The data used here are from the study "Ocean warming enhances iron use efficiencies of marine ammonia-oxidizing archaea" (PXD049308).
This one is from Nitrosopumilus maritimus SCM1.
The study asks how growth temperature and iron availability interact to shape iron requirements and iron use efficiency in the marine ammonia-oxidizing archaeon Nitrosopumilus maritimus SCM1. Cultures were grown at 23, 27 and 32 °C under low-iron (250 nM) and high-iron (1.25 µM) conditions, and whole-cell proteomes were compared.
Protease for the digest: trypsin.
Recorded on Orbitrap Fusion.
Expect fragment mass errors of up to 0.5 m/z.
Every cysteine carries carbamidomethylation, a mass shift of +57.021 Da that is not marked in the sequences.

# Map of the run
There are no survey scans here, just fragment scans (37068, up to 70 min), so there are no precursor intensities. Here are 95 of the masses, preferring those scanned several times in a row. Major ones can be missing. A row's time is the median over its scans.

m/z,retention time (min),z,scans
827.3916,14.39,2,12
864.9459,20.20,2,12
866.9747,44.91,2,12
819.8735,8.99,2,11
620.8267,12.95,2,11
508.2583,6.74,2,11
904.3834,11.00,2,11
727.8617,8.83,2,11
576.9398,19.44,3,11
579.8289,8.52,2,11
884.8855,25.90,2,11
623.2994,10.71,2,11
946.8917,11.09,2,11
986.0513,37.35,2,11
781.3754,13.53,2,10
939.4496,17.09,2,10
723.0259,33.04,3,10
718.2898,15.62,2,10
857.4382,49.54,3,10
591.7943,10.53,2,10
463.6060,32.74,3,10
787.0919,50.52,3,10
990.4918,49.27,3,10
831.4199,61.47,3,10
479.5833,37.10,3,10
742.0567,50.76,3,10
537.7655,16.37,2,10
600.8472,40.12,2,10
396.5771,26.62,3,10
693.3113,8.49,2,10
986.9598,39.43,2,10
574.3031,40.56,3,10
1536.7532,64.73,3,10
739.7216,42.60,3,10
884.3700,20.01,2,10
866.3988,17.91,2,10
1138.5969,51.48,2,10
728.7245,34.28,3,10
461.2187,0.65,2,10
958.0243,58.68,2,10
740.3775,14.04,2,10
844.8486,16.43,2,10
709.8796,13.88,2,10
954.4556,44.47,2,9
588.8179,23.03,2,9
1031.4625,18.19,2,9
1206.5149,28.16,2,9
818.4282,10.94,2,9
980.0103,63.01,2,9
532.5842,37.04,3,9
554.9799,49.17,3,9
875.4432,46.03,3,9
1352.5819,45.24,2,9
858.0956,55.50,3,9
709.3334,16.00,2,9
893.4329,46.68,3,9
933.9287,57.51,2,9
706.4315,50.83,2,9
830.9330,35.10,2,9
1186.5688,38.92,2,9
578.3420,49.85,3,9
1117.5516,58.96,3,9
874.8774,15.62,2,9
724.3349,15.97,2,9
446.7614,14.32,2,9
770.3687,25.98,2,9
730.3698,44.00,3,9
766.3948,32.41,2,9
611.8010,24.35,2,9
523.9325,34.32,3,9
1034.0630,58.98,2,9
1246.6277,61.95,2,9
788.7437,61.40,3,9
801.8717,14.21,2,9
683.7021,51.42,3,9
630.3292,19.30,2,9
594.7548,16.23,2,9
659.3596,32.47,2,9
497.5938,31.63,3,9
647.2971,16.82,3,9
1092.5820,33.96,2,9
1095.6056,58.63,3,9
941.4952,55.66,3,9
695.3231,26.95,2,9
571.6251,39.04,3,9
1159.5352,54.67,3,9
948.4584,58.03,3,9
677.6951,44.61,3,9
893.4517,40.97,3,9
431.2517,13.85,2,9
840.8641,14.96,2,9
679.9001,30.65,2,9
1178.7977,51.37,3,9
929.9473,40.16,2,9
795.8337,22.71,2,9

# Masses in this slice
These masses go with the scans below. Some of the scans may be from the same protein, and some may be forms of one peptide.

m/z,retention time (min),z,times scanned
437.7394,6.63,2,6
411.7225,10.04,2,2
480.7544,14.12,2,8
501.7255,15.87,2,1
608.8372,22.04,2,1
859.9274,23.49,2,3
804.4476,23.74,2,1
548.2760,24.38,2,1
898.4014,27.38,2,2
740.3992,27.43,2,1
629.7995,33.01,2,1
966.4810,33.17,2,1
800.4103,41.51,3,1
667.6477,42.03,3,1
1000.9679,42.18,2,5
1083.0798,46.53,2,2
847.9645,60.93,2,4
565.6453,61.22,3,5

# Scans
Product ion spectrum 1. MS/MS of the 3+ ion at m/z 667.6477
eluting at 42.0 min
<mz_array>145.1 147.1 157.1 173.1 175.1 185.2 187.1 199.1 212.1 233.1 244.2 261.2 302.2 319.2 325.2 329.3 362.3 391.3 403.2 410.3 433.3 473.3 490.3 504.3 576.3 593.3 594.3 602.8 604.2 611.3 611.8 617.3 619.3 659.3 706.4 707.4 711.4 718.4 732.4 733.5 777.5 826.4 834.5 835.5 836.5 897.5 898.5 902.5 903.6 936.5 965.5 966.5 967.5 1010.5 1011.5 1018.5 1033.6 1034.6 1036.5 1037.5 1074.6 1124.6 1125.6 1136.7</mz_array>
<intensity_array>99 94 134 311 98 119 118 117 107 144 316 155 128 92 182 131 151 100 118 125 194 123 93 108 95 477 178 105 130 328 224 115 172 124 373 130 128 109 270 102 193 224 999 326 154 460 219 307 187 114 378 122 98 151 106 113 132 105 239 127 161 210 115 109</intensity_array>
Peak labels: 147.1 (y1 +K), 261.2 (y2 +N), 362.3 (y3 +T), 433.3 (y4 +A), 593.3 (y5 +C), 706.4 (y6 +I), 834.5 (y8 +GA), 173.1 (b2 +TA), 244.2 (b3 +A), 504.3 (b5 +LF), 619.3 (b6 +D), 718.4 (b7 +V), 576.3 (y5-NH3), 145.1 (a2), 329.3 (a4), 777.5 (y7 or a8), 965.5 (y9 or b9), 1018.5 (b10-H2O or y10-H2O), 1036.5 (y10 or b10), 594.3 (y5 isotope), 707.4 (y6 isotope), 835.5 (y8 isotope)
Plausible peptides:
1. TAALFDVSCAMGAICATNK [0.99]

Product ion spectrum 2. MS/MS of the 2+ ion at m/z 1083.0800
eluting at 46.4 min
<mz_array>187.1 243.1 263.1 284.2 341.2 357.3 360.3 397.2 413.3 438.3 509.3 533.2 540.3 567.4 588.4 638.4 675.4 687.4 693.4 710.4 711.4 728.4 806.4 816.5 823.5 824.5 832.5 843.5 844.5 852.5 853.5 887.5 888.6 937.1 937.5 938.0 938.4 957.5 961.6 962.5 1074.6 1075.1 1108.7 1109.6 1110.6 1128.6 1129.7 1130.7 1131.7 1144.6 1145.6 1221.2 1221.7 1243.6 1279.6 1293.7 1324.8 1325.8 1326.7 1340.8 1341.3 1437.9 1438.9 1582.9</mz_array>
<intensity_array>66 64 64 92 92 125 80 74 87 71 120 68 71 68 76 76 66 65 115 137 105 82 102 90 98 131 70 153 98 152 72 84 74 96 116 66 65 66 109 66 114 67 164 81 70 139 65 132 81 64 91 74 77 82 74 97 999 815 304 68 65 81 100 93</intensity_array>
Peak labels: 438.3 (y3 +YQK), 509.3 (y4 +A), 638.4 (y5 +E), 852.5 (y7 +TL), 1128.6 (y9 +YI), 1324.8 (y11 +PV), 1437.9 (y12 +I), 284.2 (b3 +GLL), 413.3 (b4 +E), 728.4 (b8), 567.4 (b6-NH3), 710.4 (b8-H2O), 823.5 (b9-H2O), 824.5 (b9-NH3), 853.5 (y7 isotope), 1129.7 (y9 isotope), 1325.8 (y11 isotope)
Plausible peptides:
1. GLLEGNGSIPVYITLEAYQK [0.99]

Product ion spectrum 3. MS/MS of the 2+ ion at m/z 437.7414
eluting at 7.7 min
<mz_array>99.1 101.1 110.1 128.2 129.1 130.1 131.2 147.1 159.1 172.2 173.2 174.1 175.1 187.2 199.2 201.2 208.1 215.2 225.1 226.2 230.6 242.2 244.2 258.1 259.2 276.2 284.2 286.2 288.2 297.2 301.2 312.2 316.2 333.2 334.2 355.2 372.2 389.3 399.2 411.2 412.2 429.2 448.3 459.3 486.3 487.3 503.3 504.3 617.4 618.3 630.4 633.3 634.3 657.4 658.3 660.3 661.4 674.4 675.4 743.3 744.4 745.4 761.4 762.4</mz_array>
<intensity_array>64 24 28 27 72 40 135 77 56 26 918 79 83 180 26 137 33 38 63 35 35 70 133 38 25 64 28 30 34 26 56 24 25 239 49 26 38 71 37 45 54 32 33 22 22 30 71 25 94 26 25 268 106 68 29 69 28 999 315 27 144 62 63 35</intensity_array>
Peak labels: 175.1 (y1 +R), 276.2 (y2 +T), 389.3 (y3 +L), 503.3 (y4 +N), 617.4 (y5 +N), 674.4 (y6 +G), 201.2 (b2 +SL), 258.1 (b3 +G), 657.4 (y6-NH3), 355.2 (b4-NH3), 173.2 (a2), 504.3 (y4 isotope), 618.3 (y5 isotope), 658.3 (y6-NH3 isotope), 675.4 (y6 isotope)
Plausible peptides:
1. SLGNNLTR [0.98]

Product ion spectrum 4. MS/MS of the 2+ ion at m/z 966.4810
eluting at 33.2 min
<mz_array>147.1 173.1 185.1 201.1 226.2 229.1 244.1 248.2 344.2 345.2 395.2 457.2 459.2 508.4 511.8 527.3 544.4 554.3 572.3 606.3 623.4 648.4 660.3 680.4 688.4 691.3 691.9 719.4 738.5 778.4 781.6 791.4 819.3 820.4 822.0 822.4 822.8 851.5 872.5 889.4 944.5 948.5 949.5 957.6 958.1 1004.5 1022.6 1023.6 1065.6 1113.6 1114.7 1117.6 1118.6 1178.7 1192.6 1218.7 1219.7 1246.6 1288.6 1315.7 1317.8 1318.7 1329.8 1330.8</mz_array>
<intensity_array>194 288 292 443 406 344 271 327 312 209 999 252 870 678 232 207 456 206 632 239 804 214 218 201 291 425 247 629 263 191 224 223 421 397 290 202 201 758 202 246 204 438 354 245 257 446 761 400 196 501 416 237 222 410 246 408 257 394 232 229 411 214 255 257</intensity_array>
Peak labels: 147.1 (y1 +K), 244.1 (y2 +P), 1113.6 (y10), 691.3 (y12²⁺ +HM), 688.4 (b6), 819.3 (b7 +M), 1192.6 (b10 +PYL), 226.2 (y2-H2O), 201.1 (b2-H2O), 660.3 (a6), 791.4 (a7), 957.6 (parent-H2O²⁺), 1114.7 (y10 isotope)
Plausible peptides:
1. FATCAHMPYLPNLATPK [0.90]

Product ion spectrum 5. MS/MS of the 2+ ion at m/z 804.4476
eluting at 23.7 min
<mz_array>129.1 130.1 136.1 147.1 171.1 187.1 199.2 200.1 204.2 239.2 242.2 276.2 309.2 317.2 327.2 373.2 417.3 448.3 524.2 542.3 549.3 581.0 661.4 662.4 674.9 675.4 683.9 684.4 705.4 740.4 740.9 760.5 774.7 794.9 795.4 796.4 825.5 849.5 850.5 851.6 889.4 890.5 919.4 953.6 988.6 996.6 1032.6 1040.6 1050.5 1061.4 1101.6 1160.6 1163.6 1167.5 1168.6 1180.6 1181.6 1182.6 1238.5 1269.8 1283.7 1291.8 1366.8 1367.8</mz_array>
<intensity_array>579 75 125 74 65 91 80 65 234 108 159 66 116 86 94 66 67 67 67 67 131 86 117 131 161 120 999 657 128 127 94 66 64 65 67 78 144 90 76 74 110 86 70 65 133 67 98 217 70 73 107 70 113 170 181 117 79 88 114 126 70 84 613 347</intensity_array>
Peak labels: 147.1 (y1 +K), 204.2 (y2 +G), 317.2 (y3 +I), 448.3 (y4 +M), 549.3 (y5 +T), 662.4 (y6 +I), 825.5 (y7 +Y), 953.6 (y8 +Q), 1040.6 (y9 +S), 1168.6 (y10 +Q), 1269.8 (y11 +T), 1366.8 (y12 +P), 683.9 (y12²⁺), 740.4 (y13²⁺ +I), 242.2 (b2 +KI), 1160.6 (b10), 581.0 (b10²⁺), 1291.8 (b11 +M), 129.1 (y1-H2O), 187.1 (y2-NH3), 674.9 (y12-H2O²⁺), 795.4 (parent-H2O²⁺), 136.1 (imm(Y)), 1367.8 (y12 isotope)
Plausible peptides:
1. KIPTQSQYITMIGK [0.99]

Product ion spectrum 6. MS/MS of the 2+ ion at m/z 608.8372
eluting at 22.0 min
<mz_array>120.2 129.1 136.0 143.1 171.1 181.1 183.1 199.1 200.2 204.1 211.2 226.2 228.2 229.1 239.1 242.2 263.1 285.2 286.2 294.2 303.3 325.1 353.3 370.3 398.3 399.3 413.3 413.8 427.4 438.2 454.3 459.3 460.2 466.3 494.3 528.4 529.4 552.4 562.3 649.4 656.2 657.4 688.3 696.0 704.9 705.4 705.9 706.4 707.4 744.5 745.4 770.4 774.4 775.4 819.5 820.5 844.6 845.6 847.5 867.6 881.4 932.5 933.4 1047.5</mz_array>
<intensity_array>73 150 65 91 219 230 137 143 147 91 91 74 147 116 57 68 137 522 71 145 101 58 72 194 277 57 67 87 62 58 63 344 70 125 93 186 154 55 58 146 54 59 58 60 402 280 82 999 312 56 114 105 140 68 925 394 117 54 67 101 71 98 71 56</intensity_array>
Peak labels: 562.3 (y5), 649.4 (y6 +S), 325.1 (y6²⁺), 706.4 (y7 +G), 819.5 (y8 +L), 932.5 (y9 +I), 171.1 (b2 +GL), 285.2 (b3 +N), 398.3 (b4 +I), 688.3 (y7-H2O), 494.3 (b5-NH3), 867.6 (b9-NH3), 143.1 (a2), 370.3 (a4), 399.3 (b4 isotope), 707.4 (y7 isotope), 820.5 (y8 isotope), 933.4 (y9 isotope)
Plausible peptides:
1. GLNILGSTQGTR [0.99]

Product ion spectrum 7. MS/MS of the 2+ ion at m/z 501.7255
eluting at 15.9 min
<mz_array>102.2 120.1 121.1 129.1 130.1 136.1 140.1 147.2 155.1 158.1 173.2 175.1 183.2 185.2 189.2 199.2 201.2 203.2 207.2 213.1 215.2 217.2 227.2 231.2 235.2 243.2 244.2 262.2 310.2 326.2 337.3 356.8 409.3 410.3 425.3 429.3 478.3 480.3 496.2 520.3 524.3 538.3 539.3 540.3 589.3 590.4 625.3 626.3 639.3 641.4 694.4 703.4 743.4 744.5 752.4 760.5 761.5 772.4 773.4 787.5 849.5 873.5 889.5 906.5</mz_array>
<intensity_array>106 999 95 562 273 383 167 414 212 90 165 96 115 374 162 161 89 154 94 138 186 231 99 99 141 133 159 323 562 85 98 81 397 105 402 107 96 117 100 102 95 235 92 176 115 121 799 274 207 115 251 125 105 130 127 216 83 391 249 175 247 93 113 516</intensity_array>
Peak labels: 147.2 (y1 +K), 262.2 (y2 +D), 409.3 (y3 +F), 538.3 (y4 +E), 625.3 (y5 +S), 772.4 (y6 +F), 873.5 (y7 +T), 231.2 (b2 +ET), 129.1 (y1-H2O), 244.2 (y2-H2O), 520.3 (y4-H2O), 213.1 (b2-H2O), 102.2 (a1), 203.2 (a2), 120.1 (imm(F)), 410.3 (y3 isotope), 539.3 (y4 isotope), 626.3 (y5 isotope), 773.4 (y6 isotope)
Plausible peptides:
1. ETFSEFDK [0.99]

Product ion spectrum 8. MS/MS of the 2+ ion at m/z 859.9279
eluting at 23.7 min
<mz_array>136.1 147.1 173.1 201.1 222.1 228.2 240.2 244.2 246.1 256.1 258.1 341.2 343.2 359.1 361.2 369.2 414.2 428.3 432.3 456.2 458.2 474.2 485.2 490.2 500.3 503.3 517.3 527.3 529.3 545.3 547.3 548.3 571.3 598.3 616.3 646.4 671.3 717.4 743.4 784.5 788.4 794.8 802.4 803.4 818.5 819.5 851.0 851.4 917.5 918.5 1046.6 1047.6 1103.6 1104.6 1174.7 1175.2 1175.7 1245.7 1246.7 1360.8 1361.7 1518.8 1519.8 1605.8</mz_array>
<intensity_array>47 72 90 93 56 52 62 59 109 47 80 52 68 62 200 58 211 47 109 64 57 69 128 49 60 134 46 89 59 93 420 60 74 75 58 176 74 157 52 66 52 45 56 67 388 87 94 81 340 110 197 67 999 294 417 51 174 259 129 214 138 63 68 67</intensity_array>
Peak labels: 147.1 (y1 +K), 246.1 (y2 +V), 361.2 (y3 +D), 490.2 (y4 +E), 547.3 (y5 +G), 646.4 (y6 +V), 717.4 (y7 +A), 818.5 (y8 +T), 917.5 (y9 +V), 1046.6 (y10 +E), 1103.6 (y11 +G), 1174.7 (y12 +A), 1245.7 (y13 +A), 1360.8 (y14 +D), 1518.8 (y16 +GT), 1605.8 (y17 +S), 803.4 (y17²⁺), 201.1 (b2 +IS), 258.1 (b3 +G), 359.1 (b4 +T), 474.2 (b5 +D), 545.3 (b6 +A), 616.3 (b7 +A), 802.4 (b9 +GE), 228.2 (y2-H2O), 343.2 (y3-H2O), 529.3 (y5-H2O), 240.2 (b3-H2O), 341.2 (b4-H2O), 456.2 (b5-H2O), 527.3 (b6-H2O), 598.3 (b7-H2O), 784.5 (b9-H2O), 173.1 (a2), 517.3 (a6), 851.0 (parent-H2O²⁺), 548.3 (y5 isotope), 819.5 (y8 isotope), 918.5 (y9 isotope), 1047.6 (y10 isotope), 1104.6 (y11 isotope), 1246.7 (y13 isotope), 1361.7 (y14 isotope), 1519.8 (y16 isotope)
Plausible peptides:
1. ISGTDAAGEVTAVGEDVK [0.99]

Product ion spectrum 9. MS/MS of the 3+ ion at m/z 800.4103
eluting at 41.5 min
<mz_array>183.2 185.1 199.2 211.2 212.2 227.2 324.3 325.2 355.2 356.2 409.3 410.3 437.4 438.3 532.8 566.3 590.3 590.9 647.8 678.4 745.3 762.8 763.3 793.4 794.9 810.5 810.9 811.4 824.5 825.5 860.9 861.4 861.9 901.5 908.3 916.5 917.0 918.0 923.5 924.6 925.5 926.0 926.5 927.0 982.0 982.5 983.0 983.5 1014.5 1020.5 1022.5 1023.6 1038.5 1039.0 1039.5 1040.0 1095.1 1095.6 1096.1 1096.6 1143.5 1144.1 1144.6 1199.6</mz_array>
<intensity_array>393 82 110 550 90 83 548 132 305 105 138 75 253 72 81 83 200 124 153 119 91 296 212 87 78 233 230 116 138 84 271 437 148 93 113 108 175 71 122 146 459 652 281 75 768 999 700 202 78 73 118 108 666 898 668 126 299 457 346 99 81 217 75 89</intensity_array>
Peak labels: 678.4 (y5), 793.4 (y6 +D), 908.3 (y7 +D), 532.8 (y8²⁺ +R), 590.3 (y9²⁺ +D), 647.8 (y10²⁺ +D), 810.5 (y13²⁺ +PID), 860.9 (y14²⁺ +T), 925.5 (y15²⁺ +E), 982.0 (y16²⁺ +L), 1038.5 (y17²⁺ +I), 1095.1 (y18²⁺ +I), 1143.5 (y19²⁺ +P), 211.2 (b2 +IP), 324.3 (b3 +I), 437.4 (b4 +I), 183.2 (a2), 438.3 (b4 isotope)
Plausible peptides:
1. IPIILETPIDDDRDDFENIR [0.99]

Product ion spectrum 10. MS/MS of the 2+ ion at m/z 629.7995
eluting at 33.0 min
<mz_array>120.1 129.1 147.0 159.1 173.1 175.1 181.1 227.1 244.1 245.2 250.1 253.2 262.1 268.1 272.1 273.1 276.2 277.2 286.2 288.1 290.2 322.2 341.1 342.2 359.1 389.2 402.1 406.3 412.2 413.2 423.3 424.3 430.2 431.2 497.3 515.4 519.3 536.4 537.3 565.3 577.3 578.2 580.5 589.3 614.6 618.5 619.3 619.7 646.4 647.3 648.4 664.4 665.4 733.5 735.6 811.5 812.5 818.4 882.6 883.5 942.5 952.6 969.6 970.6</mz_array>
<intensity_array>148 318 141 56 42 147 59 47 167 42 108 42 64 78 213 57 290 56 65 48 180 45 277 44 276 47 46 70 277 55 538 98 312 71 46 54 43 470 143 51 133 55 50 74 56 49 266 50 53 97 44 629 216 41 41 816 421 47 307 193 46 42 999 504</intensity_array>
Peak labels: 175.1 (y1 +R), 276.2 (y2 +T), 423.3 (y3 +F), 536.4 (y4 +I), 664.4 (y5 +Q), 811.5 (y6 +F), 882.6 (y7 +A), 969.6 (y8 +S), 290.2 (b2 +EC), 519.3 (y4-NH3), 646.4 (y5-H2O), 647.3 (y5-NH3), 952.6 (y8-NH3), 272.1 (b2-H2O), 359.1 (b3-H2O), 430.2 (b4-H2O), 577.3 (b5-H2O), 818.4 (b7-H2O), 262.1 (a2), 120.1 (imm(F)), 424.3 (y3 isotope), 537.3 (y4 isotope), 578.2 (b5-H2O isotope), 648.4 (y5-NH3 isotope), 665.4 (y5 isotope), 812.5 (y6 isotope), 883.5 (y7 isotope), 970.6 (y8 isotope)
Plausible peptides:
1. ECSAFQIFTR [0.99]

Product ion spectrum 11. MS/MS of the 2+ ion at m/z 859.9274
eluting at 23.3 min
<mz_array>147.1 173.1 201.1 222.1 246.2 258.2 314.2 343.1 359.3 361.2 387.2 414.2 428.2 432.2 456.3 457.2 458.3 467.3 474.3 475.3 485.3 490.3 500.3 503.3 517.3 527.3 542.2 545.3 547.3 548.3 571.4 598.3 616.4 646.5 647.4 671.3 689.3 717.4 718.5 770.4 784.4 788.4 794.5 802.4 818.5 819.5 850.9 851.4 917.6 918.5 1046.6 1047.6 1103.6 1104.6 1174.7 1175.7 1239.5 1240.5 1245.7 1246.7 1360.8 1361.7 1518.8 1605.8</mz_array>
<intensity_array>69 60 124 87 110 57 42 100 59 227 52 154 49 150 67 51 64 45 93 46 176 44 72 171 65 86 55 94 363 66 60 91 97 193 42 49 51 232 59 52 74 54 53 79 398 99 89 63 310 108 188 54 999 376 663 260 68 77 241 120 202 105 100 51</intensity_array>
The same precursor as scan 8 and at about the same time. Recurring here: that scan's y9, y10, y11, y12, y13, y14, y16 and y17.
Peak labels: 147.1 (y1 +K), 246.2 (y2 +V), 361.2 (y3 +D), 490.3 (y4 +E), 547.3 (y5 +G), 646.5 (y6 +V), 717.4 (y7 +A), 818.5 (y8 +T), 917.6 (y9 +V), 1046.6 (y10 +E), 1103.6 (y11 +G), 1174.7 (y12 +A), 1245.7 (y13 +A), 1360.8 (y14 +D), 1518.8 (y16 +GT), 1605.8 (y17 +S), 201.1 (b2 +IS), 258.2 (b3 +G), 359.3 (b4 +T), 474.3 (b5 +D), 545.3 (b6 +A), 616.4 (b7 +A), 802.4 (b9 +GE), 794.5 (y17-H2O²⁺), 456.3 (b5-H2O), 527.3 (b6-H2O), 598.3 (b7-H2O), 784.4 (b9-H2O), 173.1 (a2), 517.3 (a6), 850.9 (parent-H2O²⁺), 548.3 (y5 isotope), 647.4 (y6 isotope), 718.5 (y7 isotope), 819.5 (y8 isotope), 918.5 (y9 isotope), 1047.6 (y10 isotope), 1104.6 (y11 isotope), 1175.7 (y12 isotope), 1246.7 (y13 isotope), 1361.7 (y14 isotope)
Plausible peptides:
1. ISGTDAAGEVTAVGEDVK [0.99]

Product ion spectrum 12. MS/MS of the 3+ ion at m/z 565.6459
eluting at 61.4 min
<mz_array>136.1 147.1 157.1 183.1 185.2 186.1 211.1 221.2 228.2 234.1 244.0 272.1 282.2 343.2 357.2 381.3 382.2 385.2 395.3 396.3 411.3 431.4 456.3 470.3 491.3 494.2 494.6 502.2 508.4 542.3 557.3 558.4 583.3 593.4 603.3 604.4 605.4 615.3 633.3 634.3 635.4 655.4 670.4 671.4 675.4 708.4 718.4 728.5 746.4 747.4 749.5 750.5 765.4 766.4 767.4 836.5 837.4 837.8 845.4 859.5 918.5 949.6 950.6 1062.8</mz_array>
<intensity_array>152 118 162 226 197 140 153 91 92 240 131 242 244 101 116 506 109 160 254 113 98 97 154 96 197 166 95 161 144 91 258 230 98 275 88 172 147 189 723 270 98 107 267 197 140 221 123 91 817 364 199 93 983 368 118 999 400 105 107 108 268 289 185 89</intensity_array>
Peak labels: 147.1 (y1 +K), 234.1 (y2 +S), 381.3 (y3 +F), 593.4 (y5 +VL), 708.4 (y6 +D), 765.4 (y7 +G), 836.5 (y8 +A), 949.6 (y9 +L), 1062.8 (y10 +I), 221.2 (b2 +YG), 633.3 (b6), 746.4 (b7 +I), 859.5 (b8 +L), 494.6 (b10²⁺ +AG), 615.3 (b6-H2O), 718.4 (a7), 136.1 (imm(Y)), 382.2 (y3 isotope), 634.3 (b6 isotope), 747.4 (b7 isotope), 837.4 (y8 isotope), 950.6 (y9 isotope)
Plausible peptides:
1. YGMPIAILAGDVLFSK [0.99]

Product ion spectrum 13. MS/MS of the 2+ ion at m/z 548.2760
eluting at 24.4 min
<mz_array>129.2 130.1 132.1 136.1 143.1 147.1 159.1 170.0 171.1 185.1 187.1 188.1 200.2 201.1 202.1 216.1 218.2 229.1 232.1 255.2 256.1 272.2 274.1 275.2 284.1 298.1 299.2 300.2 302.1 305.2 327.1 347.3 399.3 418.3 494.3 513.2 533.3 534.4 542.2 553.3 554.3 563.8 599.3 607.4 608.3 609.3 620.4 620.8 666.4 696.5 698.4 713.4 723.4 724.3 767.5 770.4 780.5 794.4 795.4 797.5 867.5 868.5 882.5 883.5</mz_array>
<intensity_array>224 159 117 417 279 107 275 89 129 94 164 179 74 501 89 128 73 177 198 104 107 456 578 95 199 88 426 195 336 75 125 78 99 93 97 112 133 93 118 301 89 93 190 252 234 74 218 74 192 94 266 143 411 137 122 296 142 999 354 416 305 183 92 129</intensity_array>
Peak labels: 232.1 (y2 +GR), 553.3 (y5 +SSF), 666.4 (y6 +L), 780.5 (y7 +N), 867.5 (y8 +S), 229.1 (b2 +DI), 298.1 (b3-H2O), 201.1 (a2), 554.3 (y5 isotope), 868.5 (y8 isotope)
Plausible peptides:
1. DISNLSSFGR [0.90]

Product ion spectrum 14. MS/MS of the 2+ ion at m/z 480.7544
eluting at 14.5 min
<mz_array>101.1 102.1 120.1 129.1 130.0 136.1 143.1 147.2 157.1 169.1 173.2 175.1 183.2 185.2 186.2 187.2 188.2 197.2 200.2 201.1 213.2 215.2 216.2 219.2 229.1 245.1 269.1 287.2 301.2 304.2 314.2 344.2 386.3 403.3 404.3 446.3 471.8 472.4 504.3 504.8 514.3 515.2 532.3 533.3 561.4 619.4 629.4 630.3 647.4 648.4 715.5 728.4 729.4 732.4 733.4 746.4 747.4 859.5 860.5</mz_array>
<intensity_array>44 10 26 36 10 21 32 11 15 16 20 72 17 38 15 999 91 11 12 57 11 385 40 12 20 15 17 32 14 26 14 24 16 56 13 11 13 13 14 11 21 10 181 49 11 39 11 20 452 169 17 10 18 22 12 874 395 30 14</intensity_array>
Peak labels: 175.1 (y1 +R), 304.2 (y2 +E), 403.3 (y3 +V), 532.3 (y4 +E), 647.4 (y5 +D), 746.4 (y6 +V), 859.5 (y7 +L), 215.2 (b2 +TL), 287.2 (y2-NH3), 514.3 (y4-H2O), 187.2 (a2), 404.3 (y3 isotope), 533.3 (y4 isotope), 648.4 (y5 isotope), 747.4 (y6 isotope), 860.5 (y7 isotope)
Plausible peptides:
1. TLVDEVER [0.99]

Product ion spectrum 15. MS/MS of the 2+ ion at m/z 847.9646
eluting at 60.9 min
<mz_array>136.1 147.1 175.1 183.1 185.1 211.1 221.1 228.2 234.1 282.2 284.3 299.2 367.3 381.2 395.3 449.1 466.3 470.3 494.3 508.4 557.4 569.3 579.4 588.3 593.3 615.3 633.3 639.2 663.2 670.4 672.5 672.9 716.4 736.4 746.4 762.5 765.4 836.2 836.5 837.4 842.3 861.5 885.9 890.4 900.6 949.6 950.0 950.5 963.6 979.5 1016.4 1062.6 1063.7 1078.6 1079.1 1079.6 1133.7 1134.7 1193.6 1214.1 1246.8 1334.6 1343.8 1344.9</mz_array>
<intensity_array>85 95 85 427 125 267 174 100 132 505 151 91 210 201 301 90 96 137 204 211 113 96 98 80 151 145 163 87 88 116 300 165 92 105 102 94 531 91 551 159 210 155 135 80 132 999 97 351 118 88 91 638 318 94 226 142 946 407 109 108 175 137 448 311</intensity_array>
Same neutral mass as scan 12, in a different charge state. Recurring here: scan 12's y1, y2, y3, y5, y7, y8, y9 and y10.
Peak labels: 147.1 (y1 +K), 234.1 (y2 +S), 381.2 (y3 +F), 494.3 (y4 +L), 593.3 (y5 +V), 765.4 (y7 +GD), 836.5 (y8 +A), 949.6 (y9 +L), 1062.6 (y10 +I), 1133.7 (y11 +A), 1246.8 (y12 +I), 1343.8 (y13 +P), 672.5 (y13²⁺), 221.1 (b2 +YG), 449.1 (b4 +MP), 633.3 (b6 +IA), 746.4 (b7 +I), 615.3 (b6-H2O), 837.4 (y8 isotope), 1063.7 (y10 isotope), 1134.7 (y11 isotope), 1344.9 (y13 isotope)
Plausible peptides:
1. YGMPIAILAGDVLFSK [0.99]

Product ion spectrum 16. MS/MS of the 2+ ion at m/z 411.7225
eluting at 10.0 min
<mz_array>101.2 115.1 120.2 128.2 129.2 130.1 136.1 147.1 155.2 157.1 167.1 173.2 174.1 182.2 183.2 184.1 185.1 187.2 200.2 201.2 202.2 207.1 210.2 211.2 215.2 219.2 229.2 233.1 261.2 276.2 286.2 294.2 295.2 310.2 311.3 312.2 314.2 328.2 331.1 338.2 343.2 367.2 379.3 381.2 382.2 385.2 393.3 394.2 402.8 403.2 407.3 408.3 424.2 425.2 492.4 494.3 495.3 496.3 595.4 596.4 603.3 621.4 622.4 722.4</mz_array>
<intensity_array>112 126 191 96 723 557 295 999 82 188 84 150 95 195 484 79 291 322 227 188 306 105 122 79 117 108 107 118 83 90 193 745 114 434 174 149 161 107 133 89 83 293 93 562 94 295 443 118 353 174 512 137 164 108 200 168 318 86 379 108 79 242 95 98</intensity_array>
Peak labels: 147.1 (y1 +K), 294.2 (y2 +F), 393.3 (y3 +V), 492.4 (y4 +V), 621.4 (y5 +E), 202.2 (b2 +SN), 331.1 (b3 +E), 129.2 (y1-H2O), 276.2 (y2-H2O), 603.3 (y5-H2O), 185.1 (b2-NH3), 314.2 (b3-NH3), 402.8 (parent-H2O²⁺), 120.2 (imm(F)), 394.2 (y3 isotope), 622.4 (y5 isotope)
Plausible peptides:
1. SNEVVFK [0.99]

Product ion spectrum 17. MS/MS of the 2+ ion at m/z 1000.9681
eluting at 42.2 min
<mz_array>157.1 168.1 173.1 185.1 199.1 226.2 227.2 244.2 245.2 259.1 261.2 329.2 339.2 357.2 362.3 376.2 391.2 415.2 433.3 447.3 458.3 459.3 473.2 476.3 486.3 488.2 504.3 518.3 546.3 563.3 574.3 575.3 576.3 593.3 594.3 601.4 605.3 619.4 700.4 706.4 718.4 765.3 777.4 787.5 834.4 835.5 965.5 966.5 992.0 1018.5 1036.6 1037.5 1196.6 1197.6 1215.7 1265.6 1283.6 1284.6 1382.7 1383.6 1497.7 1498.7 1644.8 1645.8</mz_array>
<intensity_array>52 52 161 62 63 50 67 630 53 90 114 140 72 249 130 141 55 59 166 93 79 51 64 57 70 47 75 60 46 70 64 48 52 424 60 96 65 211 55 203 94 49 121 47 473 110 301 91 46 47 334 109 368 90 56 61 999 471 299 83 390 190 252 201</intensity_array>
Same neutral mass as scan 1, at another charge and at about the same time. The peaks in common include that scan's b6, b7, y2, y3, y4, y5, y6 and y8.
Peak labels: 261.2 (y2 +NK), 362.3 (y3 +T), 433.3 (y4 +A), 593.3 (y5 +C), 706.4 (y6 +I), 777.4 (y7 +A), 834.4 (y8 +G), 965.5 (y9 +M), 1036.6 (y10 +A), 1196.6 (y11 +C), 1283.6 (y12 +S), 1382.7 (y13 +V), 1497.7 (y14 +D), 1644.8 (y15 +F), 173.1 (b2 +TA), 244.2 (b3 +A), 357.2 (b4 +L), 504.3 (b5 +F), 619.4 (b6 +D), 718.4 (b7 +V), 415.2 (y4-H2O), 576.3 (y5-NH3), 1265.6 (y12-H2O), 226.2 (b3-H2O), 227.2 (b3-NH3), 339.2 (b4-H2O), 486.3 (b5-H2O), 601.4 (b6-H2O), 700.4 (b7-H2O), 787.5 (b8-H2O), 329.2 (a4), 476.3 (a5), 992.0 (parent-H2O²⁺), 594.3 (y5 isotope), 835.5 (y8 isotope), 966.5 (y9 isotope), 1037.5 (y10 isotope), 1197.6 (y11 isotope), 1284.6 (y12 isotope), 1383.6 (y13 isotope), 1498.7 (y14 isotope), 1645.8 (y15 isotope)
Plausible peptides:
1. TAALFDVSCAMGAICATNK [0.99]

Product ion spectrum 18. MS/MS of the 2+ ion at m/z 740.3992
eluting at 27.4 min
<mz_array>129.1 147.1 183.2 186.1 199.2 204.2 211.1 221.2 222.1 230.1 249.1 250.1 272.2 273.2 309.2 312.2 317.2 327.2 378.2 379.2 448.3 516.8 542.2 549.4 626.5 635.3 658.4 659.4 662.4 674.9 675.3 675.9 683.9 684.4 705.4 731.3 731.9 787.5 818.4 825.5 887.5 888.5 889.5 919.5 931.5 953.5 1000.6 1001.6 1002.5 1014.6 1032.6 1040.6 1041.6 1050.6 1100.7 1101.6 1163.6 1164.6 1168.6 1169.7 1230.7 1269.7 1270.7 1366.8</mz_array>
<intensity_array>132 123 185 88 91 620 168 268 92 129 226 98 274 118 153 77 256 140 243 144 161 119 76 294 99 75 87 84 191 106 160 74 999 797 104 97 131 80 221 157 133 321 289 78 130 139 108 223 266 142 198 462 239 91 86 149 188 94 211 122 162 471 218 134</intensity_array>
Relative to scan 5, this peptide measures about 128.10 Da lighter. The peaks in common include that scan's y6, y7, y8, y9, y10, y11, y12 and y12²⁺. Shifted by that mass: scan 5's b10 to 1032.6 (b9 here), b11 to 1163.6 (b10 here).
Peak labels: 147.1 (y1 +K), 204.2 (y2 +G), 317.2 (y3 +I), 448.3 (y4 +M), 549.4 (y5 +T), 662.4 (y6 +I), 825.5 (y7 +Y), 953.5 (y8 +Q), 1040.6 (y9 +S), 1168.6 (y10 +Q), 1269.7 (y11 +T), 635.3 (y11²⁺), 1366.8 (y12 +P), 683.9 (y12²⁺), 211.1 (b2 +IP), 312.2 (b3 +T), 818.4 (b7), 931.5 (b8 +I), 1032.6 (b9 +T), 1163.6 (b10 +M), 129.1 (y1-H2O), 186.1 (y2-H2O), 1014.6 (b9-H2O), 183.2 (a2), 731.3 (parent-H2O²⁺), 1041.6 (y9 isotope), 1164.6 (b10 isotope), 1169.7 (y10 isotope), 1270.7 (y11 isotope)
Plausible peptides:
1. IPTQSQYITMIGK [0.99]

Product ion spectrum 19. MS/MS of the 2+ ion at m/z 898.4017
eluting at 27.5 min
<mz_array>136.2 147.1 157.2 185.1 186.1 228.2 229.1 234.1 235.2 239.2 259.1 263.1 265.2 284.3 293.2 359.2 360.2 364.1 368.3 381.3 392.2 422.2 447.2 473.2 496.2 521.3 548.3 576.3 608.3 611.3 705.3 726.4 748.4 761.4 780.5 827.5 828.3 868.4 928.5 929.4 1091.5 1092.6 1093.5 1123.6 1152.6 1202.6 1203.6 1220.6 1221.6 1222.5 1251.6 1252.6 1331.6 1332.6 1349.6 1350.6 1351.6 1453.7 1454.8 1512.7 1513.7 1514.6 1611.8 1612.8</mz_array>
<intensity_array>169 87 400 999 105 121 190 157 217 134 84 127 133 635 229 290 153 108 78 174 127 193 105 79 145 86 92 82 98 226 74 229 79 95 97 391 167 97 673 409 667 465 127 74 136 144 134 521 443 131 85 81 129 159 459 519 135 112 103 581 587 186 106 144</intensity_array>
Peak labels: 147.1 (y1 +K), 234.1 (y2 +S), 381.3 (y3 +F), 496.2 (y4 +D), 611.3 (y5 +D), 726.4 (y6 +D), 827.5 (y7 +T), 928.5 (y8 +T), 1091.5 (y9 +Y), 1220.6 (y10 +E), 1349.6 (y11 +E), 1512.7 (y12 +Y), 1611.8 (y13 +V), 185.1 (b2 +AL), 284.3 (b3 +V), 447.2 (b4 +Y), 576.3 (b5 +E), 705.3 (b6 +E), 868.4 (b7 +Y), 1202.6 (y10-H2O), 1331.6 (y11-H2O), 1332.6 (y11-NH3), 157.2 (a2), 548.3 (a5), 136.2 (imm(Y)), 828.3 (y7 isotope), 929.4 (y8 isotope), 1092.6 (y9 isotope), 1221.6 (y10 isotope), 1513.7 (y12 isotope)
Plausible peptides:
1. ALVYEEYTTDDDFSK [0.99]

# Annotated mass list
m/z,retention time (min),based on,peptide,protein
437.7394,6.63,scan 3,SLGNNLTR,Coenzyme Q-binding protein COQ10 START domain-containing protein (A9A1W3)
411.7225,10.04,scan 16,SNEVVFK,Alcohol dehydrogenase zinc-binding domain protein (A9A5Y3)
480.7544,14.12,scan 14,TLVDEVER,nfo
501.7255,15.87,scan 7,ETFSEFDK,nfo
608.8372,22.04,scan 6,GLNILGSTQGTR,Alcohol dehydrogenase zinc-binding domain protein (A9A5Y3)
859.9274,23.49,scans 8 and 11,ISGTDAAGEVTAVGEDVK,Alcohol dehydrogenase zinc-binding domain protein (A9A5Y3)
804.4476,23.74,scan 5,KIPTQSQYITMIGK,Polyprenyl synthetase (A9A424)
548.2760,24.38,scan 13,DISNLSSFGR,Polyprenyl synthetase (A9A424)
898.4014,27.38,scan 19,ALVYEEYTTDDDFSK,Alcohol dehydrogenase zinc-binding domain protein (A9A5Y3)
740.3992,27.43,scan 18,IPTQSQYITMIGK,Polyprenyl synthetase (A9A424)
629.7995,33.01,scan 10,ECSAFQIFTR,nfo
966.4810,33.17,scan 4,FATCAHMPYLPNLATPK,nfo
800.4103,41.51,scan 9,IPIILETPIDDDRDDFENIR,nfo
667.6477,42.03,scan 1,TAALFDVSCAMGAICATNK,Polyprenyl synthetase (A9A424)
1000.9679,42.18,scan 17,TAALFDVSCAMGAICATNK,Polyprenyl synthetase (A9A424)
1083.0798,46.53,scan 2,GLLEGNGSIPVYITLEAYQK,Coenzyme Q-binding protein COQ10 START domain-containing protein (A9A1W3)
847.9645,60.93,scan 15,YGMPIAILAGDVLFSK,Polyprenyl synthetase (A9A424)
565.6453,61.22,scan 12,YGMPIAILAGDVLFSK,Polyprenyl synthetase (A9A424)

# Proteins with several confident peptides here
- Scans 1, 5, 12, 13, 15, 17 and 18: 5 peptides of Polyprenyl synthetase (Nmar_0312, A9A424). These scans cover residues 100-115, 159-172, 174-192 and 195-204 of its 326 residues.
- Scans 2 and 3: 2 peptides of Coenzyme Q-binding protein COQ10 START domain-containing protein (Nmar_0188, A9A1W3). These scans cover residues 101-108 and 148-167 of its 198 residues.
- Scans 4, 7, 9, 10 and 14: 5 peptides of Probable endonuclease 4 (nfo, A9A555). These scans cover residues 24-33, 63-79, 89-96, 196-203 and 254-273 of its 279 residues.
- Scans 6, 8, 11, 16 and 19: 4 peptides of Alcohol dehydrogenase zinc-binding domain protein (Nmar_1565, A9A5Y3). These scans cover residues 7-21, 35-41, 67-84 and 300-311 of its 361 residues.